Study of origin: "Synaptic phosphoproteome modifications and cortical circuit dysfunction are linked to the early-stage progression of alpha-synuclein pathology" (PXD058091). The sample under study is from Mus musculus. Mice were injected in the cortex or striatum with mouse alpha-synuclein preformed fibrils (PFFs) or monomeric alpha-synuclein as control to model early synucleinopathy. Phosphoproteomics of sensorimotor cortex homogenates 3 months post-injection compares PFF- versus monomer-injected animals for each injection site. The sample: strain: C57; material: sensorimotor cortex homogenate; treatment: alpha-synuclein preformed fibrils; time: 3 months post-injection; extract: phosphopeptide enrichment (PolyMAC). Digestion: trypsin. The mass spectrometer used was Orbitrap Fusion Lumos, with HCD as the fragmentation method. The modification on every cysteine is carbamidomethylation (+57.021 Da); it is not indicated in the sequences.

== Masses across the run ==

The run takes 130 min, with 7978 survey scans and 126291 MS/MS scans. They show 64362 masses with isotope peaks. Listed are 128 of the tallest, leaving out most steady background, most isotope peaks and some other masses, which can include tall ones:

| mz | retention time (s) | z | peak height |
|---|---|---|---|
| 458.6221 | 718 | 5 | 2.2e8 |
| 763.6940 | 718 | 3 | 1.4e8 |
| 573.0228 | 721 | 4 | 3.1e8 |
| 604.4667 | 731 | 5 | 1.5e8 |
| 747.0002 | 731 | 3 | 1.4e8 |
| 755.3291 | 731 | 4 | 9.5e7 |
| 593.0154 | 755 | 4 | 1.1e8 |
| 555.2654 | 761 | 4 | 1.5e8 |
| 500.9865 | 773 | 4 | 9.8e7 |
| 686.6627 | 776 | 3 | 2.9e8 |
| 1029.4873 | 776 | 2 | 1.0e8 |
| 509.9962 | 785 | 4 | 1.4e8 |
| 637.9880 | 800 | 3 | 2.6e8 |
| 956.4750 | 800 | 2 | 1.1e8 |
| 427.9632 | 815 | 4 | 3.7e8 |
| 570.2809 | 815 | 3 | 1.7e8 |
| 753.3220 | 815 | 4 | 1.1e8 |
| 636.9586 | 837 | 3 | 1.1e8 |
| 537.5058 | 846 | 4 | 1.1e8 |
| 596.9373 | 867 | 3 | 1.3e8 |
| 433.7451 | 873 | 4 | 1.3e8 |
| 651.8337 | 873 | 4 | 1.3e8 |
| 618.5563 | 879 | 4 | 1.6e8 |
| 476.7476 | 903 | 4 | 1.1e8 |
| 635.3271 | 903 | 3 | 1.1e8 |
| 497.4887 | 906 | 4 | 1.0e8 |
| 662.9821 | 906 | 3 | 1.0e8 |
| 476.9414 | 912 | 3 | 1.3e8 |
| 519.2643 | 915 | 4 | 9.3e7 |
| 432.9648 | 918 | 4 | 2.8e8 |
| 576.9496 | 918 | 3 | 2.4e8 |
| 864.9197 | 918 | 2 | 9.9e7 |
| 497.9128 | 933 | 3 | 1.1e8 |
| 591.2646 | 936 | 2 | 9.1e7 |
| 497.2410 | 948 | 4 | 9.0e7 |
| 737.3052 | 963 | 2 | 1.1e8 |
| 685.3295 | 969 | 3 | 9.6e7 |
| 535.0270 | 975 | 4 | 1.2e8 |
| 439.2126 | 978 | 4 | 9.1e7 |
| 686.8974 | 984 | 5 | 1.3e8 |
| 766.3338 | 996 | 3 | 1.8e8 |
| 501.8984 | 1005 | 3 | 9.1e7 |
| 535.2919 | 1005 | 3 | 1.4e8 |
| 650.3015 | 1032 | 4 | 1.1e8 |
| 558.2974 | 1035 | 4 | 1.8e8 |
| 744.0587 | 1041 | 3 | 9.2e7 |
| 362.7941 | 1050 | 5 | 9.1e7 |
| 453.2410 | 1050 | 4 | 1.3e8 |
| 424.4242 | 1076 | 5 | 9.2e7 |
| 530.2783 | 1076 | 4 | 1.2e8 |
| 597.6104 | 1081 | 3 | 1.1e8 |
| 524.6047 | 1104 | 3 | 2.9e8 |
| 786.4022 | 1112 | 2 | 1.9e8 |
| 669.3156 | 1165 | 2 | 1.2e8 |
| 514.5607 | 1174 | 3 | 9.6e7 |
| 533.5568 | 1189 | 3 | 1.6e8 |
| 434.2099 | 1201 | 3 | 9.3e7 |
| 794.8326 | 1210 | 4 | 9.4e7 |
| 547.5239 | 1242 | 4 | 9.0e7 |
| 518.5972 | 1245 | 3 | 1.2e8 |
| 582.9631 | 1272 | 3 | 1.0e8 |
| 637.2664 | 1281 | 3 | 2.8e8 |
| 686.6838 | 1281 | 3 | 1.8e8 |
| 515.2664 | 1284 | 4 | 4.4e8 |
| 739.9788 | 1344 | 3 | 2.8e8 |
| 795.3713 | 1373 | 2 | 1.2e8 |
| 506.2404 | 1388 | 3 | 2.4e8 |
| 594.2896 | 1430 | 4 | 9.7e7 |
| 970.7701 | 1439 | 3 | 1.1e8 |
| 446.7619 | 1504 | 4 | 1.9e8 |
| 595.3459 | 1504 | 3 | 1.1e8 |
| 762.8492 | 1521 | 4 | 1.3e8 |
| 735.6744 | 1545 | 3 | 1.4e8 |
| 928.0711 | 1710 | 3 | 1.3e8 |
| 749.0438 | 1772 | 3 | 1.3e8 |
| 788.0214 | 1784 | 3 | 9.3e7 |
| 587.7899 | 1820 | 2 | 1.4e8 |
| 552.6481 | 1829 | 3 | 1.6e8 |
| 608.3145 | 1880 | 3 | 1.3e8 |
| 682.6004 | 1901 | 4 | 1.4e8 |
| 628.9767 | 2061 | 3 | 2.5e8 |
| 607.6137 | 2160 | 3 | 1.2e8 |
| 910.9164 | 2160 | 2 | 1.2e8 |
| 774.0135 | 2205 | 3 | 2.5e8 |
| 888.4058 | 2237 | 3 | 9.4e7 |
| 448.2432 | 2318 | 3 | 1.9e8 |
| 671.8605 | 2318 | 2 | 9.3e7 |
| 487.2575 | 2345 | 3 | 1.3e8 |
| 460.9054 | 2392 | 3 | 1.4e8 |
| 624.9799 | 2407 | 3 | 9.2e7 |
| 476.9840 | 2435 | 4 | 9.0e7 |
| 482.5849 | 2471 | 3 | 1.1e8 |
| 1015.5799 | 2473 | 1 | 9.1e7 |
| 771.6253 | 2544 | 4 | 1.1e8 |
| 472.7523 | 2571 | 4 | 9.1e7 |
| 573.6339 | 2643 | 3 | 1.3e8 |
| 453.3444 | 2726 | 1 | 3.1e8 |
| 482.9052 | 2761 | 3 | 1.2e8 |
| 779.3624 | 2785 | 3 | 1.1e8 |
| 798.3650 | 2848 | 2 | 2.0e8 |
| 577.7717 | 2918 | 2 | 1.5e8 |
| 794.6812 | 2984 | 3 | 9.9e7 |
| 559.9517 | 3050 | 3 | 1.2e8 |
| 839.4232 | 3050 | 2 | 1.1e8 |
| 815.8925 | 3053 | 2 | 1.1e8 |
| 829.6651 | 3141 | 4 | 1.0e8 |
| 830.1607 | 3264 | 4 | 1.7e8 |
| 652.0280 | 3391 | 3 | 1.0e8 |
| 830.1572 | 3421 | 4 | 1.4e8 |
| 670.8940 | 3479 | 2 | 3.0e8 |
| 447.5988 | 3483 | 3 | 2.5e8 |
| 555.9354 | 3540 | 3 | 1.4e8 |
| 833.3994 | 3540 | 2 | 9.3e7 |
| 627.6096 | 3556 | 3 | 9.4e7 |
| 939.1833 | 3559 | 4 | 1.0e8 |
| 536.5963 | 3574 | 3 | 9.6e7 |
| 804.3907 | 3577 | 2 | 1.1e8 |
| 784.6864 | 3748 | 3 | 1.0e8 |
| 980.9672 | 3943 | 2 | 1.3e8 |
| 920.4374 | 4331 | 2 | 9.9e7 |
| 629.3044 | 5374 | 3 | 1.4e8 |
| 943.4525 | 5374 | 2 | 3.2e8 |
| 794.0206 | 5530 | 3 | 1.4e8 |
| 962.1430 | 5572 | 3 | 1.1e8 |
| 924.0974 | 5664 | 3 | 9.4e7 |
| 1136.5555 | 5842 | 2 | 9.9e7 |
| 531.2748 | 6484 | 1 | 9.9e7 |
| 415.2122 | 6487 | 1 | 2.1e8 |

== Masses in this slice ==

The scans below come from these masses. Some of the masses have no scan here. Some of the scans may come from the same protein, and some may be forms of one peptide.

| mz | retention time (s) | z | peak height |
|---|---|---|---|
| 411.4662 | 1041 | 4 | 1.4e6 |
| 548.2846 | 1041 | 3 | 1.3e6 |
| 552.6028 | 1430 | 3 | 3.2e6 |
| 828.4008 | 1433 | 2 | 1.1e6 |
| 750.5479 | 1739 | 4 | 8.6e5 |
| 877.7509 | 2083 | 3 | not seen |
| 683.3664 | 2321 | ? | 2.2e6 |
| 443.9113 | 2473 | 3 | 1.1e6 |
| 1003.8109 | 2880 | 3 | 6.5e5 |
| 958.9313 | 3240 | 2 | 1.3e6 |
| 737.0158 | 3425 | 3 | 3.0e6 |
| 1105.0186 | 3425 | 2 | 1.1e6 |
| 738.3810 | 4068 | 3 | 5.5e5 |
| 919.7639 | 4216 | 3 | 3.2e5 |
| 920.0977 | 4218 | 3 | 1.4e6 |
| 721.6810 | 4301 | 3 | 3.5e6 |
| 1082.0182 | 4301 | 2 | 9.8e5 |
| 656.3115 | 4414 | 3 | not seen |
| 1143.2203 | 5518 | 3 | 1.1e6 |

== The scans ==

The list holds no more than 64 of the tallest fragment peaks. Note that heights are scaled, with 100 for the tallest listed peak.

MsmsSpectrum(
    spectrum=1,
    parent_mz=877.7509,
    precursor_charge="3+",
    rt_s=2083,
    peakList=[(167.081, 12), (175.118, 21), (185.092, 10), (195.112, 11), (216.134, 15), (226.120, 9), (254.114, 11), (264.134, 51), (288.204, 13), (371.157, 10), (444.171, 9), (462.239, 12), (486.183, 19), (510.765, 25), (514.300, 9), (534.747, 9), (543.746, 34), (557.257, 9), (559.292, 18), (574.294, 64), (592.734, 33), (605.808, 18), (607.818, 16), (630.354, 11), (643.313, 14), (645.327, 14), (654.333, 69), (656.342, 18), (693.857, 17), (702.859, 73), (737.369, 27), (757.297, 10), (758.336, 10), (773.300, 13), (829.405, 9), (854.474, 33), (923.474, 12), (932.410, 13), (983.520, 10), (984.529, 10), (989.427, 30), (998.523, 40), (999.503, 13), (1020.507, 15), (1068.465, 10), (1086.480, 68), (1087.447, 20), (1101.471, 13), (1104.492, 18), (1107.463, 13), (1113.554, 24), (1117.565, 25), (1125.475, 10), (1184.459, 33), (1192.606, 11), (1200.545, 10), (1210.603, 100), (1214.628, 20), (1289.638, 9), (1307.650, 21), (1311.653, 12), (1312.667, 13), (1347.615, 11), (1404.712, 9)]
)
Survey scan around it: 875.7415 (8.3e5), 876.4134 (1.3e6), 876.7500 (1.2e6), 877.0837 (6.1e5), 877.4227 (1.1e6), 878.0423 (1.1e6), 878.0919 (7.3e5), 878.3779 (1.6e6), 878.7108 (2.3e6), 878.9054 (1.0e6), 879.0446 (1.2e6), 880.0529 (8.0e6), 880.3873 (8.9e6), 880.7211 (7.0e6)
Sequence: ARSSY(ph)GAPPSAPPPPPPPPPQGGSQR selected as M+1
Reliability: 0.70
Alternative assignments: ARSS(ph)YGAPPSAPPPPPPPPPQGGSQR selected as M+1 - 0.10; ARS(ph)SYGAPPSAPPPPPPPPPQGGSQR selected as M+1 - 0.05
Localization is not certain.
From: Transmembrane protein 121B (Tmem121b, Q99MX7)
Ions assigned for the leading candidate:
ion	m/z
y1	175.118
y9	923.474
y9 2+	462.239
y10 2+	510.765
y11	1117.565
y11 2+	559.292
y12	1214.628
y12 2+	607.818
y13 2+	656.342
b7	773.300
b11	1125.475
b11-H2O	1107.463

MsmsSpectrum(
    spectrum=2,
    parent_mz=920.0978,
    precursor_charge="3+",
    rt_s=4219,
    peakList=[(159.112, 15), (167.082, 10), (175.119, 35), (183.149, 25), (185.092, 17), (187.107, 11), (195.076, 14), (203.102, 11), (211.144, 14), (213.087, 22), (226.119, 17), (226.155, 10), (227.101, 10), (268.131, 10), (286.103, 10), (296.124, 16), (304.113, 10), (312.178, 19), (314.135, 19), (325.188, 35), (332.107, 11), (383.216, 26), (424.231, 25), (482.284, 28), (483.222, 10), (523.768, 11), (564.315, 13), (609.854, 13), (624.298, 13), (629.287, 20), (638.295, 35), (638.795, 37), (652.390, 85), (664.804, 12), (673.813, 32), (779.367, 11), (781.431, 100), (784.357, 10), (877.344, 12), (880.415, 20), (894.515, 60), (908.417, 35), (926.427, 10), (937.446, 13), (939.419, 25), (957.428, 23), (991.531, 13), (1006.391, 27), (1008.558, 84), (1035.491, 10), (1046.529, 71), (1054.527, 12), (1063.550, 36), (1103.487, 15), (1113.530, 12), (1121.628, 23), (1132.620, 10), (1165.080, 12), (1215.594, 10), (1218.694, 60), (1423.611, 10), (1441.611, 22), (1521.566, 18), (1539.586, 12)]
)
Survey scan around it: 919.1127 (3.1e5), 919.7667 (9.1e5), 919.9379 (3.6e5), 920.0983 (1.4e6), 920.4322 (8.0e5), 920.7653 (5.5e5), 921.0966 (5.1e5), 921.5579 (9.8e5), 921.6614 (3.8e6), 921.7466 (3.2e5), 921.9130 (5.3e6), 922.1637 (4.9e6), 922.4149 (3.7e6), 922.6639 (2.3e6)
Sequence: ETTSDPSRT(ph)PEEEPLNLEGLVAHR selected as M+1
Reliability: 0.65
Alternative assignments: ETTSDPS(ph)RTPEEEPLNLEGLVAHR selected as M+1 - 0.30
Localization is not certain.
From: Tensin-1 (Tns1, E9Q0S6)
Ions assigned for the leading candidate:
ion	m/z
y1	175.119
y2	312.178
y3	383.216
y4	482.284
y6	652.390
y7	781.431
y8	894.515
y9	1008.558
y11	1218.694
y11 2+	609.854
b13	1539.586
y9-NH3	991.531
y19-H3PO4 2+	1063.550
b2-H2O	213.087
b3-H2O	314.135
b9-H3PO4	957.428
b13-H3PO4	1441.611
b13-H2O	1521.566
a2	203.102
int. PS-H2O	167.082
int. PL-CO	183.149
int. PS	185.092
int. PL	211.144
int. PE	227.101
int. TSD-H2O	286.103
int. TSD	304.113
int. PLN	325.188

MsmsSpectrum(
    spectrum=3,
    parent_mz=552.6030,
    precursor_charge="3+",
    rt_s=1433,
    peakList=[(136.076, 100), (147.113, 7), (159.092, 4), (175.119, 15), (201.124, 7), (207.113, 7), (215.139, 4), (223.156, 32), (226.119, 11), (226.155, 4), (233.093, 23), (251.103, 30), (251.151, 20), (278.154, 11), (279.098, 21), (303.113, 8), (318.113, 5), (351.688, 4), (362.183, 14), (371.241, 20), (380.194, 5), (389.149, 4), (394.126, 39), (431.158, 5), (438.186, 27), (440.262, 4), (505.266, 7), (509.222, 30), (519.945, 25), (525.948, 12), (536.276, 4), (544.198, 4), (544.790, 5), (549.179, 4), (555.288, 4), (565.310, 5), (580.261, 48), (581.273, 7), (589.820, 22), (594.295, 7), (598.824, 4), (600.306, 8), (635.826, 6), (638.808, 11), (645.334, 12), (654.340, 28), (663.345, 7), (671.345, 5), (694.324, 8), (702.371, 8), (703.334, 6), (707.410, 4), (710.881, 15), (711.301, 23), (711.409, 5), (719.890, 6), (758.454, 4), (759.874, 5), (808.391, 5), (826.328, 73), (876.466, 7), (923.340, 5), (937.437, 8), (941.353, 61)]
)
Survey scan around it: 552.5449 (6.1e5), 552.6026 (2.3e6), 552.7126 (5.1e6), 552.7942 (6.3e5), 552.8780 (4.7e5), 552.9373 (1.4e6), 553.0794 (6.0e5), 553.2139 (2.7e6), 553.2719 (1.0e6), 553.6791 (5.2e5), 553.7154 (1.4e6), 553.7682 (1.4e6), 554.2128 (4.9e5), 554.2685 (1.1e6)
Sequence: HIEPELAGRDS(ph)PVR
Reliability: 0.99
From: Vacuolar fusion protein CCZ1 homolog (Ccz1, Q8C1Y8)
Ions assigned:
ion	m/z
y1	175.119
y3	371.241
y8	937.437
y11 2+	638.808
y12 2+	703.334
y13 2+	759.874
b2	251.151
b3	380.194
y4-H3PO4	440.262
y5-H3PO4	555.288
y10-H2O 2+	581.273
y11-H3PO4 2+	589.820
y12-H3PO4 2+	654.340
y12-H2O 2+	694.324
y13-H3PO4 2+	710.881
b3-H2O	362.183
b11-H3PO4 2+	594.295
a2	223.156
parent-H3PO4 3+	519.945
Likely co-fragmented peptide: YDDMAACMK, 2+, precursor 552.71. Ions: y1 147.113, y2 278.154, b2 279.098, b3 394.126, y3 438.186, y4 509.222, y5 580.261, y6 711.301, y7 826.328, y8 941.353

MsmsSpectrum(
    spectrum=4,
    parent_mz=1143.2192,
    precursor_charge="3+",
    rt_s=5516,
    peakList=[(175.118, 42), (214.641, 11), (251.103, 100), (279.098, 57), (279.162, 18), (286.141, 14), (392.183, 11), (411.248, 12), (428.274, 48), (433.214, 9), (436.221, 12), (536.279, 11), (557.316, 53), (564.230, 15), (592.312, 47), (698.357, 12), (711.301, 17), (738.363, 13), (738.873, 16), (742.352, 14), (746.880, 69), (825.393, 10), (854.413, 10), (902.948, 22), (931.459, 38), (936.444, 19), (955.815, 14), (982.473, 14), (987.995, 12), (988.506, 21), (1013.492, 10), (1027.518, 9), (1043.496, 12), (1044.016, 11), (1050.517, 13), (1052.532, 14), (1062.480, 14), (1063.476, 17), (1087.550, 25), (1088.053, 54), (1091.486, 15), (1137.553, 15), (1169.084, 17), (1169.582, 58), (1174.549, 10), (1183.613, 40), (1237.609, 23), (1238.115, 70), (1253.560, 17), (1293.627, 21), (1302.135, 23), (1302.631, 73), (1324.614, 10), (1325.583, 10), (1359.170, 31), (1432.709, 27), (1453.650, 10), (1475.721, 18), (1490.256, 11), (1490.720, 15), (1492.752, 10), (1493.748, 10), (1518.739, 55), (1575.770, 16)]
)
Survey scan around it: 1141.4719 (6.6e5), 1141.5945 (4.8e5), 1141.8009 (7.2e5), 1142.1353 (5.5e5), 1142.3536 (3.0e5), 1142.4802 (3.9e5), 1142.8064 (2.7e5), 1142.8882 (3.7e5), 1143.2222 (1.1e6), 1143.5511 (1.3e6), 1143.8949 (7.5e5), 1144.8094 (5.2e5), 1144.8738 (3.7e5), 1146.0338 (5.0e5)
Sequence: DYLGDFIEHYAQ(deam)LGPSQPPDLAQAQDEPRR
Reliability: 0.90
From: Transcriptional activator protein Pur-alpha (Pura, P42669)
Ions assigned:
ion	m/z
y1	175.118
y3	428.274
y3 2+	214.641
y4	557.316
y4 2+	279.162
y7 2+	436.221
y10	1183.613
y10 2+	592.312
y12 2+	698.357
y13	1492.752
y13 2+	746.880
y15 2+	854.413
y16 2+	902.948
y17 2+	931.459
y18 2+	987.995
y19 2+	1052.532
y20 2+	1088.053
y21 2+	1169.582
y22 2+	1238.115
y23 2+	1302.631
y24 2+	1359.170
y25 2+	1432.709
y27 2+	1518.739
y28 3+	1050.517
b2	279.098
b3	392.183
b5	564.230
b6	711.301
b10	1253.560
b12	1453.650
y3-NH3	411.248
y8-NH3	982.473
y13-NH3	1475.721
y13-NH3 2+	738.363
y19-NH3 2+	1044.016
y23-H2O 2+	1293.627
a2	251.103
parent-NH3 3+	1137.553
int. LGD	286.141
y13 iso1	1493.748

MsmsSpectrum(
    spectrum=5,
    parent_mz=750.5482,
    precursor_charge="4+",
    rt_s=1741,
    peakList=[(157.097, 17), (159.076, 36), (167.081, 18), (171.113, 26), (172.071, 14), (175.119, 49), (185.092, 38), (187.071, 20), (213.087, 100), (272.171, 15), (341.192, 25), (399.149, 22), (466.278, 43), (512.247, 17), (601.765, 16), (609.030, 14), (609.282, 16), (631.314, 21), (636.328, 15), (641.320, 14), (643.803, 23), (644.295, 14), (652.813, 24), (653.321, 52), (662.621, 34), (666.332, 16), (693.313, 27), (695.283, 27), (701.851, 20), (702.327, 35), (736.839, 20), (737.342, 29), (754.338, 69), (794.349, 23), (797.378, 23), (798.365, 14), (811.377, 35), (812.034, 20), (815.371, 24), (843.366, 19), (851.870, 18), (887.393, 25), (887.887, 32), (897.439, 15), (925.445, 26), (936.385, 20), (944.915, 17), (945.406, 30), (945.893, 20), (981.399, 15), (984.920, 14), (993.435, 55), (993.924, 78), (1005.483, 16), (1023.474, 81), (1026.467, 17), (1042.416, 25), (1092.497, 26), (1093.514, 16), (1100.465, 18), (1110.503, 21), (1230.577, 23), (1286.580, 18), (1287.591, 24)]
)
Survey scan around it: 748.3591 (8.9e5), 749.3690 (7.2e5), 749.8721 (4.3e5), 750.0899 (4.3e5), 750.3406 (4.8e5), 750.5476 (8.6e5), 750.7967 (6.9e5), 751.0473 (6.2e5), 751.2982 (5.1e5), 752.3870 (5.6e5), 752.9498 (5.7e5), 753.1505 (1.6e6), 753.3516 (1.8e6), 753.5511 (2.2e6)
Sequence: GLNGCDSPDPDADDSVGHS(ph)PESEDKYR
Reliability: 0.75
Alternative assignments: GLNGCDSPDPDADDS(ph)VGHSPESEDKYR - 0.25
Localization is not certain.
From: Myocyte-specific enhancer factor 2C (Mef2c, Q8CFN5)
Ions assigned for the leading candidate:
ion	m/z
y1	175.119
y3	466.278
y6	797.378
y8	1023.474
y8 2+	512.247
y16 2+	936.385
y18 2+	1042.416
y18 3+	695.283
y26 3+	981.399
b2	171.113
y5-NH3	693.313
y8-H2O	1005.483
y9-H3PO4	1092.497
y11-H3PO4	1286.580
y11-H3PO4 2+	643.803
y13-H3PO4 2+	736.839
y14-H3PO4 2+	794.349
y15-H3PO4 2+	851.870
y16-H3PO4 2+	887.393
y17-H3PO4 2+	944.915
y18-H3PO4 2+	993.435
int. DPDA	399.149
y13-H3PO4 2+ iso1	737.342
y11-H3PO4 iso1	1287.591

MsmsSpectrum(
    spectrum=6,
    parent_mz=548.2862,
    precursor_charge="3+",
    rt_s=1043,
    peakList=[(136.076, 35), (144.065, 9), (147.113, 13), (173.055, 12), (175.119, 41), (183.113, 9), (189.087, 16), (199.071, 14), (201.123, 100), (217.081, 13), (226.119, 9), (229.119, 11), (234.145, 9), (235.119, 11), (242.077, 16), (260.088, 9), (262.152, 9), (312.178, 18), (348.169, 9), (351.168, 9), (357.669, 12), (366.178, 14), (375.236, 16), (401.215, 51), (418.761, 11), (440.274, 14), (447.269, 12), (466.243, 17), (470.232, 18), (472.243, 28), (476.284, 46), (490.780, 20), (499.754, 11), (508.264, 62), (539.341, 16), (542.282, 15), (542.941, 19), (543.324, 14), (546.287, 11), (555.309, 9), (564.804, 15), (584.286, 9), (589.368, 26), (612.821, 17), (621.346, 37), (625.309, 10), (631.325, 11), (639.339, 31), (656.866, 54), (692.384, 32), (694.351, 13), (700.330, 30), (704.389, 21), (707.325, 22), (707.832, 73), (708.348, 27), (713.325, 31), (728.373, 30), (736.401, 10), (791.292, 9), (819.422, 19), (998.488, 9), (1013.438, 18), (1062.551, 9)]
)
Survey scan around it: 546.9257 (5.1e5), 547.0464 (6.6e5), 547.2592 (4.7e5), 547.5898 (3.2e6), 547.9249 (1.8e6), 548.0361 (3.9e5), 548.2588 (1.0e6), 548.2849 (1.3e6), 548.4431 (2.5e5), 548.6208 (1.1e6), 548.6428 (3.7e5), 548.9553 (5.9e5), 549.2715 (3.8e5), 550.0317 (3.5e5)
Sequence: DGSAALIPHRPSEHR
Reliability: 0.99
From: Ankyrin repeat domain-containing protein SOWAHB (Sowahb, Q8BZW2)
Ions assigned:
ion	m/z
y1	175.119
y2	312.178
y5	625.309
y8 2+	508.264
y9 2+	564.804
y10 2+	621.346
y11 2+	656.866
y12 2+	692.384
b2	173.055
b3	260.088
y8-NH3	998.488
y8-NH3 2+	499.754
b3-H2O	242.077
parent-H2O 3+	542.282

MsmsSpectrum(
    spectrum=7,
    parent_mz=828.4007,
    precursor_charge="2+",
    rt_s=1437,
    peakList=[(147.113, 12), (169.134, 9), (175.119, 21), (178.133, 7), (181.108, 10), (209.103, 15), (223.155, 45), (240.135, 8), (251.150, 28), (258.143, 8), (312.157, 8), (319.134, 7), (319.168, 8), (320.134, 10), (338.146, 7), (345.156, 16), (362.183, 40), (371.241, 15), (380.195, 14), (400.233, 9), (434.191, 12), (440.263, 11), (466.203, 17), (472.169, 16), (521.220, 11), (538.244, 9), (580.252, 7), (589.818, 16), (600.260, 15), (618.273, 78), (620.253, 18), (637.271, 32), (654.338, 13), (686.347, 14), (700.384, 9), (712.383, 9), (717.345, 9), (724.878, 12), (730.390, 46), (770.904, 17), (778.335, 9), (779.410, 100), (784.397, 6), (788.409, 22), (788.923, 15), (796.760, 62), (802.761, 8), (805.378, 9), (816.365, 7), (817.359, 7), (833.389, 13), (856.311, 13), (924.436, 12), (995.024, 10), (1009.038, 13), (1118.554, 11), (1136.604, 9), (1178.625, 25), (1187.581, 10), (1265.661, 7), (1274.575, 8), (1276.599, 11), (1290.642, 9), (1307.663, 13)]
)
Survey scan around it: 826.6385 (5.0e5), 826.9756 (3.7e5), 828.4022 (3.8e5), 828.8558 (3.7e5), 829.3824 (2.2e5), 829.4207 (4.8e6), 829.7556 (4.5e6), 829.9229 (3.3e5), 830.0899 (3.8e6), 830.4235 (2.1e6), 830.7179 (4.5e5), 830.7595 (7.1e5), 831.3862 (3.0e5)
The same neutral mass as scan 3, in a different charge state and at about the same time. Shared peaks include scan 3's b2, b3, y1 and y3.
Sequence: HIEPELAGRDS(ph)PVR
Reliability: 0.90
From: Vacuolar fusion protein CCZ1 homolog (Ccz1, Q8C1Y8)
Ions assigned:
ion	m/z
y1	175.119
y3	371.241
y4	538.244
y11	1276.599
b2	251.150
b3	380.195
b10	1118.554
y4-H3PO4	440.263
y4-NH3	521.220
y11-H3PO4	1178.625
y11-H3PO4 2+	589.818
y12-H3PO4	1307.663
y12-H3PO4 2+	654.338
b3-H2O	362.183
b11-H3PO4	1187.581
a2	223.155
parent-H3PO4 2+	779.410

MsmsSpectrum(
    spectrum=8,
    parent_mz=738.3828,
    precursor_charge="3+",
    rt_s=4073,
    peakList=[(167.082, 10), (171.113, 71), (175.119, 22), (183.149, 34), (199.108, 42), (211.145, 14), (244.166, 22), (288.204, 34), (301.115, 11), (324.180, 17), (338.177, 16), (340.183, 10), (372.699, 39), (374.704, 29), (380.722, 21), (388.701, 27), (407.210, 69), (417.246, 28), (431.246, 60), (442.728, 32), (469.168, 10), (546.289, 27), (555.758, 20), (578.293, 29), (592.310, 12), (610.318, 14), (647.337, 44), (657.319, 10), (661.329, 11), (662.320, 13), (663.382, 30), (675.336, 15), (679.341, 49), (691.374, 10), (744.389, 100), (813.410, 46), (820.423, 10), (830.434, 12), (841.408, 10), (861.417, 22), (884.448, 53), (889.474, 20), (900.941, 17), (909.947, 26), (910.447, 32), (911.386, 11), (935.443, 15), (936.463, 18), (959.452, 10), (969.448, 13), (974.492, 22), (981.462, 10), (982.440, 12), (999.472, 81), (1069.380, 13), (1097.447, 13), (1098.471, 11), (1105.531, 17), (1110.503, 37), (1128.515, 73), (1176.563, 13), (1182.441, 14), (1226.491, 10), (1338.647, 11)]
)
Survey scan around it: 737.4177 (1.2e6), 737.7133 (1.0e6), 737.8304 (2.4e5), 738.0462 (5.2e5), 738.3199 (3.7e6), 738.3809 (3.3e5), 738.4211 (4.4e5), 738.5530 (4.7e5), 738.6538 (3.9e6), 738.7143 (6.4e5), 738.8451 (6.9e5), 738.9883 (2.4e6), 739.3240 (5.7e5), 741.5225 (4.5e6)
Sequence: QAKAAQTMSTSAPPPVGSLSQR
Reliability: 0.60
Alternative assignments: anything else - 0.40
From: Voltage-dependent L-type calcium channel subunit alpha-1D (Cacna1d, Q99246), if the peptide is right
Ions assigned:
ion	m/z
y1	175.119
y6	647.337
y6 2+	324.180
b8	830.434
b11	1105.531
b12	1176.563
y11-NH3 2+	546.289

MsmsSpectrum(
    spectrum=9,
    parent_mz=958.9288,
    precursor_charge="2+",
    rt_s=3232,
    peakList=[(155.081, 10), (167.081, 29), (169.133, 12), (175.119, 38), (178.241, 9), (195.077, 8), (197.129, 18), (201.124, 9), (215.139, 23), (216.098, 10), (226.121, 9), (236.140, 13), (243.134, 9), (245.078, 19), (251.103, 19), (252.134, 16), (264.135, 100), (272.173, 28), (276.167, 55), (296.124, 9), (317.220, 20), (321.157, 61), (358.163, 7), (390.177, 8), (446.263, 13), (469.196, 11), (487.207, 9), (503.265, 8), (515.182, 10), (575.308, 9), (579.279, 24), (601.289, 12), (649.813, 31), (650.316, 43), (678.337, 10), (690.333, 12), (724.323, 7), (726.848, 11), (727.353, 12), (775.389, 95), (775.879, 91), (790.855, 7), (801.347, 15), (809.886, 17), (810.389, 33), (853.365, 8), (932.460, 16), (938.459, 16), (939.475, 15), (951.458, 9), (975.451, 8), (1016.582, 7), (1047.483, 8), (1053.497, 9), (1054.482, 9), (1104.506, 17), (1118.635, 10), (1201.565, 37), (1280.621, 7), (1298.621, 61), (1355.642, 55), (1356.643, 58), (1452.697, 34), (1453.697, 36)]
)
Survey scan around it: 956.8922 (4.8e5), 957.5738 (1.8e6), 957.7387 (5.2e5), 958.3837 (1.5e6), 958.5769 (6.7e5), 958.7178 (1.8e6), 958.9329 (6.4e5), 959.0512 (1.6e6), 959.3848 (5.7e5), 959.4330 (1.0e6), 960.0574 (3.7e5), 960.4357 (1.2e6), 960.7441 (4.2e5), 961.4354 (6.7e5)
Sequence: ISS(ph)PPGPPGDLEDEEGLK
Reliability: 0.99
From: GRB10-interacting GYF protein 1 (Gigyf1, Q99MR1)
Ions assigned:
ion	m/z
y3	317.220
y4	446.263
y5	575.308
y6	690.333
y8	932.460
y9	1047.483
y10	1104.506
y11	1201.565
y11 2+	601.289
y12	1298.621
y12 2+	649.813
y13	1355.642
y14	1452.697
y14 2+	726.848
b2	201.124
y12-H2O	1280.621
y16-H3PO4 2+	809.886
int. PPG	252.134
int. DLE	358.163
int. LEDE	487.207
int. PPGPPG	503.265
y12 2+ iso1	650.316
y14 2+ iso1	727.353
y16-H3PO4 2+ iso1	810.389
y13 iso1	1356.643
y14 iso1	1453.697

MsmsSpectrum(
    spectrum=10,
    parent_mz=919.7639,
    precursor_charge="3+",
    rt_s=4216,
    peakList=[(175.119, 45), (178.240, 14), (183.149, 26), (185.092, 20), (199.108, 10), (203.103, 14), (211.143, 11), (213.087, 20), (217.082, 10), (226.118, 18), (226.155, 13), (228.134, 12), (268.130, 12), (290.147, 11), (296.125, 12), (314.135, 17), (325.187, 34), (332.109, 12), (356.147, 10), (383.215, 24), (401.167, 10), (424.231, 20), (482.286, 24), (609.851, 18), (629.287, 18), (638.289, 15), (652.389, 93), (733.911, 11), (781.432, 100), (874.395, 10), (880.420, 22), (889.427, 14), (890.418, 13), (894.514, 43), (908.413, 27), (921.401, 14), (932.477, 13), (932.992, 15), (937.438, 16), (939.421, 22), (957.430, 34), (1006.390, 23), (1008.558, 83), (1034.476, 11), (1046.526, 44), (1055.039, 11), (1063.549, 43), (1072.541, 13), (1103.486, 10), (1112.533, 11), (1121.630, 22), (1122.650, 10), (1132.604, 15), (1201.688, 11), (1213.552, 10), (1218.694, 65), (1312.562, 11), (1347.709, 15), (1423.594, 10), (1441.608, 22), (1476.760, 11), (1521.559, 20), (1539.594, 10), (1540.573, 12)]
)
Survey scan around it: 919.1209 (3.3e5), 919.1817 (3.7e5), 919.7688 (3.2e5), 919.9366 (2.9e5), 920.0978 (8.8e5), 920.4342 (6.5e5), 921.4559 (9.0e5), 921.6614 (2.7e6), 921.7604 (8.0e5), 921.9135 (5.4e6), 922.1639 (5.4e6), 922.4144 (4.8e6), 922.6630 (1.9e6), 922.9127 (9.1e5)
Sequence: ETTSDPSRT(ph)PEEEPLNLEGLVAHR
Reliability: 0.90
Alternative assignments: ETTSDPS(ph)RTPEEEPLNLEGLVAHR - 0.10
Localization is not certain.
From: Tensin-1 (Tns1, E9Q0S6)
Ions assigned for the leading candidate:
ion	m/z
y1	175.119
y3	383.215
y4	482.286
y6	652.389
y7	781.432
y8	894.514
y9	1008.558
y10	1121.630
y11	1218.694
y11 2+	609.851
y19 2+	1112.533
b8	874.395
b13	1539.594
y19-H3PO4 2+	1063.549
b2-H2O	213.087
b3-H2O	314.135
b4-H2O	401.167
b9-H3PO4	957.430
b12-H3PO4	1312.562
b13-H3PO4	1441.608
b13-H2O	1521.559
a2	203.103
int. PL-CO	183.149
int. PS	185.092
int. PL	211.143
int. LN	228.134
int. PLN	325.187
int. PEE	356.147

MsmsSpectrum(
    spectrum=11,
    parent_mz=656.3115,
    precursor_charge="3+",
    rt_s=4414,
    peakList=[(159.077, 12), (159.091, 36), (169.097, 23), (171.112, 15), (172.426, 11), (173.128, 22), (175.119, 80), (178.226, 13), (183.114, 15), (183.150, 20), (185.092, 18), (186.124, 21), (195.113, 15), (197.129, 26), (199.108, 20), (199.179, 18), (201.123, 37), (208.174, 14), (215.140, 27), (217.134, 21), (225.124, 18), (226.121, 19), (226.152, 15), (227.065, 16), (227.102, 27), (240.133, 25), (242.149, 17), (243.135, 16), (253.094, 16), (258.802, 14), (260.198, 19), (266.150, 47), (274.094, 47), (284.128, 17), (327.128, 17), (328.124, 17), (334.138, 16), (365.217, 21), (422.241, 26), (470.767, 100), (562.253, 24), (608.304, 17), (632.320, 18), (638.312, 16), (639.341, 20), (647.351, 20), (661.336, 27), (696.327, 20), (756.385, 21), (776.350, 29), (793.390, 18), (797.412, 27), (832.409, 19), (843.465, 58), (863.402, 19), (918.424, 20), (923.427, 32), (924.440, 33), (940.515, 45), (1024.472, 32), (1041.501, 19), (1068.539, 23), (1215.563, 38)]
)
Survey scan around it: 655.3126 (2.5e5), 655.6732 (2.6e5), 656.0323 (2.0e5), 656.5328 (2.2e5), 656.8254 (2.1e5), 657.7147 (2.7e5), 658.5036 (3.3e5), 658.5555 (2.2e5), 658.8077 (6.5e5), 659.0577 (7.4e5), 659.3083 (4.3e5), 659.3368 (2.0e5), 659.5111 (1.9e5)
Sequence: AAQTMSTS(ph)APPPVGSLSQR selected as M+1
Reliability: 0.30
Alternative assignments: AAQT(ph)MSTSAPPPVGSLSQR selected as M+1 - 0.10; AAQTMS(ph)TSAPPPVGSLSQR selected as M+1 - 0.05; anything else - 0.55
Localization is not certain.
From: Voltage-dependent L-type calcium channel subunit alpha-1D (Cacna1d, Q99246), if the peptide is right
Ions assigned for the leading candidate:
ion	m/z
y1	175.119
y6	647.351
y8	843.465
y8 2+	422.241
y9	940.515
y9 2+	470.767
y12 2+	638.312
int. APP	266.150

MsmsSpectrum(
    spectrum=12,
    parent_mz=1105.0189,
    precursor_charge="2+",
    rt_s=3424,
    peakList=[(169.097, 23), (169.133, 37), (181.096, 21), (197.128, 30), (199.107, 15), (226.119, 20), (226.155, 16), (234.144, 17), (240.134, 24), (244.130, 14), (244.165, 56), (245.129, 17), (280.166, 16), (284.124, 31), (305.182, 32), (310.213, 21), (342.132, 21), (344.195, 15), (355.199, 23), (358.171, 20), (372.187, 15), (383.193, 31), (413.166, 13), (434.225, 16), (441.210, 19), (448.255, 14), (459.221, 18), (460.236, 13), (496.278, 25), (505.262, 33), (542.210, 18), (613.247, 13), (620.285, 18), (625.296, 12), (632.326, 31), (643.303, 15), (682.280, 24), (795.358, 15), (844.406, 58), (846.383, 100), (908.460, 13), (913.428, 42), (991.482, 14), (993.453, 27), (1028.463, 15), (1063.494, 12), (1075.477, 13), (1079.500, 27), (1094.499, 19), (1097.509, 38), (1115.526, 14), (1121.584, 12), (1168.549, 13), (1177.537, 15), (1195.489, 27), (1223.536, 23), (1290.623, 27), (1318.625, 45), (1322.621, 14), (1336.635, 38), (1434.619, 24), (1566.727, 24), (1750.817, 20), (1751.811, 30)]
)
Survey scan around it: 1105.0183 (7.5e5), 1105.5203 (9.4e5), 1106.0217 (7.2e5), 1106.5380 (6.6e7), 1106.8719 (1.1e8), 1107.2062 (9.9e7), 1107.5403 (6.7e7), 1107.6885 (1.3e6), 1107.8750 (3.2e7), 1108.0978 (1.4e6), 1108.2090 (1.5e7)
Sequence: DKNTPSPFVETFPEDAEASK
Reliability: 0.99
From: Glutamate--cysteine ligase catalytic subunit (Gclc, P97494)
Ions assigned:
ion	m/z
y2	234.144
y3	305.182
y4	434.225
y5	505.262
y6	620.285
y8	846.383
y9	993.453
y10	1094.499
y11	1223.536
y12	1322.621
y14	1566.727
y16	1750.817
b2	244.130
b3	358.171
b4	459.221
b6	643.303
b10	1115.526
b2-H2O	226.119
b4-H2O	441.210
b6-H2O	625.296
int. PED	342.132
int. KNT	344.195
int. TPSP	383.193
int. PEDA	413.166
int. PEDAE	542.210
int. PEDAEA	613.247
y16 iso1	1751.811

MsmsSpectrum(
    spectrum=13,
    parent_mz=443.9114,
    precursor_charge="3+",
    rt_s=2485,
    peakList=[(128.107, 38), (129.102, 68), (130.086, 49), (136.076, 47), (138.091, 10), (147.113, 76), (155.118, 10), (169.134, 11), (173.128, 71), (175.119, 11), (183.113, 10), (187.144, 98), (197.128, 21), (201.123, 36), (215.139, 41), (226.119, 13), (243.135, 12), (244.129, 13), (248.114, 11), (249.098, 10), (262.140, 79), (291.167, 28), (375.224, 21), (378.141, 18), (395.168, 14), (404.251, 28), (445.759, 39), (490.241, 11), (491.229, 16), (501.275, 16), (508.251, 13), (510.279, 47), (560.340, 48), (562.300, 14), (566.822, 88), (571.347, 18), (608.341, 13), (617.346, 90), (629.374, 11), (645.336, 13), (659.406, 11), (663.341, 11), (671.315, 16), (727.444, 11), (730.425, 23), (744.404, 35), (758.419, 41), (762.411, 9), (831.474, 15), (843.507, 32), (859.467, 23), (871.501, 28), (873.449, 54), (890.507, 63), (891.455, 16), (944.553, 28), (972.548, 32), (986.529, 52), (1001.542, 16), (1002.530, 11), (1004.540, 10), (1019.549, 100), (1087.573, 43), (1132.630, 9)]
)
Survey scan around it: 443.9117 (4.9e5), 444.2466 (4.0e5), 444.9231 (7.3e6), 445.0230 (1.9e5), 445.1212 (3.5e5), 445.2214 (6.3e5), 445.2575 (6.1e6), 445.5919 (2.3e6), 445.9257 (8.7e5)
Sequence: QHELYVGVLGSK
Reliability: 0.99
From: N(G),N(G)-dimethylarginine dimethylaminohydrolase 1 (Ddah1, Q9CWS0)
Ions assigned:
ion	m/z
y1	147.113
y3	291.167
y4	404.251
y6	560.340
y7	659.406
b3	395.168
b4	508.251
b5	671.315
y1-H2O	129.102
y1-NH3	130.086
b2-H2O	248.114
b2-NH3	249.098
b3-NH3	378.141
b4-H2O	490.241
b4-NH3	491.229
imm(Y)	136.076

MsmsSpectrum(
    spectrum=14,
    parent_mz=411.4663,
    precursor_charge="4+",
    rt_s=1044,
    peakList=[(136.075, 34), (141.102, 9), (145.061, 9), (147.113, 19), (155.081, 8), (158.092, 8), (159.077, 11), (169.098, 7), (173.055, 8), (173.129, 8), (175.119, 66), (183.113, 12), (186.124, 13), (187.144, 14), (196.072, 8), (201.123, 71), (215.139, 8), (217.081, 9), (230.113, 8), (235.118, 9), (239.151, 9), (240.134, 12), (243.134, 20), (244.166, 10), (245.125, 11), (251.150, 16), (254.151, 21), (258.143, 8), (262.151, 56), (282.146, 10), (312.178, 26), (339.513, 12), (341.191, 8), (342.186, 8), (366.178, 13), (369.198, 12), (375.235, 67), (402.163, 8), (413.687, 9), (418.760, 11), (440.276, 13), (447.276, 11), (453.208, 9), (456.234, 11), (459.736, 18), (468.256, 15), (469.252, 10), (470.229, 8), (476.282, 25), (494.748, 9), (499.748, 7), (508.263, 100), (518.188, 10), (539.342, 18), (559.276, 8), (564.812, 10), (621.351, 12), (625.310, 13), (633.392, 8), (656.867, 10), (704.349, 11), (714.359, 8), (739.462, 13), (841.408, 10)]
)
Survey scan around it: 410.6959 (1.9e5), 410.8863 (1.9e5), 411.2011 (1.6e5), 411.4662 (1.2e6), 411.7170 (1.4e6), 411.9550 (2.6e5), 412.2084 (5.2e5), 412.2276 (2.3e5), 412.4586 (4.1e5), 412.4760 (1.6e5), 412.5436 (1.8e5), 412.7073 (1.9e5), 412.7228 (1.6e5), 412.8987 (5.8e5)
Same neutral mass as scan 6, in a different charge state and at about the same time. Recurring here: that scan's b2, y1, y2, y5, y8 2+, y9 2+, y10 2+ and y11 2+.
Sequence: DGSAALIPHRPSEHR
Reliability: 0.99
From: Ankyrin repeat domain-containing protein SOWAHB (Sowahb, Q8BZW2)
Ions assigned:
ion	m/z
y1	175.119
y2	312.178
y5	625.310
y7 2+	459.736
y8 2+	508.263
y9 2+	564.812
y10 2+	621.351
y11 2+	656.867
b2	173.055
b5	402.163
y1-NH3	158.092
y8-NH3 2+	499.748
a2	145.061
int. SAA	230.113
int. RPS	341.191
int. PHRPSE	704.349

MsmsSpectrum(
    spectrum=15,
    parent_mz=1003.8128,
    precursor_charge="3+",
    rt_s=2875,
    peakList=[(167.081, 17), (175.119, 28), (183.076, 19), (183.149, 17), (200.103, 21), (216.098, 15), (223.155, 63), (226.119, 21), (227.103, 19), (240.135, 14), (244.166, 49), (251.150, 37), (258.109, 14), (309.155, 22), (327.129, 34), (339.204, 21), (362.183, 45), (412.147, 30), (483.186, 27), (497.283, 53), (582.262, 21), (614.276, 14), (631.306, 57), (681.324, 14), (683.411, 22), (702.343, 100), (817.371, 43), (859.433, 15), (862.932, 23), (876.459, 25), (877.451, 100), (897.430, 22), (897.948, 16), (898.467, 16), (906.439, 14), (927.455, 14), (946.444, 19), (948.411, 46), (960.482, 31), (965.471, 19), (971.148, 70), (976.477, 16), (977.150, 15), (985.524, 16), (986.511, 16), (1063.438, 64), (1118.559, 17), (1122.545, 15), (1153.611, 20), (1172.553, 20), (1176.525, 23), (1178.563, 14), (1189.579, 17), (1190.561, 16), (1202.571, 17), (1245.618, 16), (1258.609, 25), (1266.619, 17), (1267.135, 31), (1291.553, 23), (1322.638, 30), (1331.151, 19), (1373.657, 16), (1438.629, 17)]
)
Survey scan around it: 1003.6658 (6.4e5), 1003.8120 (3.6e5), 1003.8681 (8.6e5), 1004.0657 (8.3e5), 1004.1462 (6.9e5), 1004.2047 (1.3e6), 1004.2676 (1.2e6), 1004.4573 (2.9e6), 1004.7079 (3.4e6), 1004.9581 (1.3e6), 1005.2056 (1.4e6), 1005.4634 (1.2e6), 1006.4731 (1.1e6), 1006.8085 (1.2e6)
Relative to scan 7, this peptide measures about 1353.63 Da heavier. Shared peaks include scan 7's b2, b10 and y1.
Sequence: HIEPELAGRDS(ph)PVRAEMPGNLQHYGR
Reliability: 0.90
From: Vacuolar fusion protein CCZ1 homolog (Ccz1, Q8C1Y8)
Ions assigned:
ion	m/z
y1	175.119
y10	1172.553
y15 2+	862.932
y16 2+	946.444
y21 2+	1202.571
b2	251.150
b10	1118.559
y23-H3PO4 2+	1266.619
y24-H3PO4 2+	1331.151
b3-H2O	362.183
b9-H2O	985.524
b9-NH3	986.511
a2	223.155
parent-H3PO4 3+	971.148

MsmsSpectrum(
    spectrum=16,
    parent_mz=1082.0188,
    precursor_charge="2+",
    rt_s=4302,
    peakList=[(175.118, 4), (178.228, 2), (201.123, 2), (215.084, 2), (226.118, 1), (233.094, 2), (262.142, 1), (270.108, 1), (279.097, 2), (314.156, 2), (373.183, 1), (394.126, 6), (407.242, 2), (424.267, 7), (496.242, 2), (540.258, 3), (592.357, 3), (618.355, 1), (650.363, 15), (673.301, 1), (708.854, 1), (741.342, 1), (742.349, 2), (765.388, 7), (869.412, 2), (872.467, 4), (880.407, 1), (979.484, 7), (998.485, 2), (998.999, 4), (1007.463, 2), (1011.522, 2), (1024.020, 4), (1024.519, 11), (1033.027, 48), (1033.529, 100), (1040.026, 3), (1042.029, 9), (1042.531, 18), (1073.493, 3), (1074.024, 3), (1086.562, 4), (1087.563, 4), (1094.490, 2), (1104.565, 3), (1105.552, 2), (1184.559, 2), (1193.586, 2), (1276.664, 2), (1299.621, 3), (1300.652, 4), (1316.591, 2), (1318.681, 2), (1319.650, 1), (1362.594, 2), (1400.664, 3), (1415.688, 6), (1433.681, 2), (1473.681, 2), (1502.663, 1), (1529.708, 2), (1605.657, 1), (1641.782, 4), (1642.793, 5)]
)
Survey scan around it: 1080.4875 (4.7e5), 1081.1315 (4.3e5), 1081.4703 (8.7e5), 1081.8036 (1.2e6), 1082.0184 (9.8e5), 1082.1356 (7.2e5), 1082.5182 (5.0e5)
Sequence: PGLRPAPNS(ph)VDVDDFINTR
Reliability: 0.99
From: Cadherin-11 (Cdh11, P55288)
Ions assigned:
ion	m/z
y1	175.118
y5	650.363
y6	765.388
y7	880.407
y8	979.484
y10	1193.586
b4	424.267
b6	592.357
b11	1184.559
y3-NH3	373.183
y13-H3PO4	1473.681
y15-H3PO4	1641.782
b4-NH3	407.242
b9-H3PO4	872.467
b11-H3PO4	1086.562
b13-H3PO4	1300.652
b14-H3PO4	1415.688
parent-H3PO4 2+	1033.027
parent-NH3 2+	1073.493
parent-H3PO4 2+ iso1	1033.529
b11-H3PO4 iso1	1087.563
y15-H3PO4 iso1	1642.793

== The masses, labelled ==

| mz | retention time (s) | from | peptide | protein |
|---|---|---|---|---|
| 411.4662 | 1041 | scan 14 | DGSAALIPHRPSEHR | Sowahb |
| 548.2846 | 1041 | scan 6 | DGSAALIPHRPSEHR | Sowahb |
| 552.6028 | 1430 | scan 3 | HIEPELAGRDS(ph)PVR | Ccz1 |
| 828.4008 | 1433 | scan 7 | HIEPELAGRDS(ph)PVR | Ccz1 |
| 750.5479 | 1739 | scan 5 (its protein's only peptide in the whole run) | GLNGCDSPDPDADDSVGHS(ph)PESEDKYR (site uncertain) | Mef2c (rests on one peptide) |
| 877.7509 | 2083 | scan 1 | ARSSY(ph)GAPPSAPPPPPPPPPQGGSQR selected as M+1 (site uncertain) | Tmem121b |
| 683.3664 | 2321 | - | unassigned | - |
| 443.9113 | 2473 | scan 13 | QHELYVGVLGSK | Ddah1 |
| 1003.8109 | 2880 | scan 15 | HIEPELAGRDS(ph)PVRAEMPGNLQHYGR | Ccz1 |
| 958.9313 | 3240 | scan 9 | ISS(ph)PPGPPGDLEDEEGLK | Gigyf1 |
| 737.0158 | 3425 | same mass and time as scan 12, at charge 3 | DKNTPSPFVETFPEDAEASK | Gclc |
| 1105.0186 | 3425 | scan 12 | DKNTPSPFVETFPEDAEASK | Gclc |
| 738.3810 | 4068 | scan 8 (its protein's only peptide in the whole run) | QAKAAQTMSTSAPPPVGSLSQR (uncertain) | Cacna1d, if the peptide is right (rests on one peptide) |
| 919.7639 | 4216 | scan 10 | ETTSDPSRT(ph)PEEEPLNLEGLVAHR (site uncertain) | Tns1 |
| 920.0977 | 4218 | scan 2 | ETTSDPSRT(ph)PEEEPLNLEGLVAHR selected as M+1 (site uncertain) | Tns1 |
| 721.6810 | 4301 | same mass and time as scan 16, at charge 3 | PGLRPAPNS(ph)VDVDDFINTR | Cdh11 |
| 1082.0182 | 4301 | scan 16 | PGLRPAPNS(ph)VDVDDFINTR | Cdh11 |
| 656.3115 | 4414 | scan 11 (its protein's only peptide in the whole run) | AAQTMSTS(ph)APPPVGSLSQR selected as M+1 (only a guess) | Cacna1d, if the peptide is right (rests on one peptide) |
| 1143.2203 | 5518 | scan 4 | DYLGDFIEHYAQ(deam)LGPSQPPDLAQAQDEPRR | Pura |

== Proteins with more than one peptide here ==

- Scans 3, 7 and 15: 2 peptides of Vacuolar fusion protein CCZ1 homolog (Ccz1, Q8C1Y8). These scans cover residues 254-279 of its 480 residues.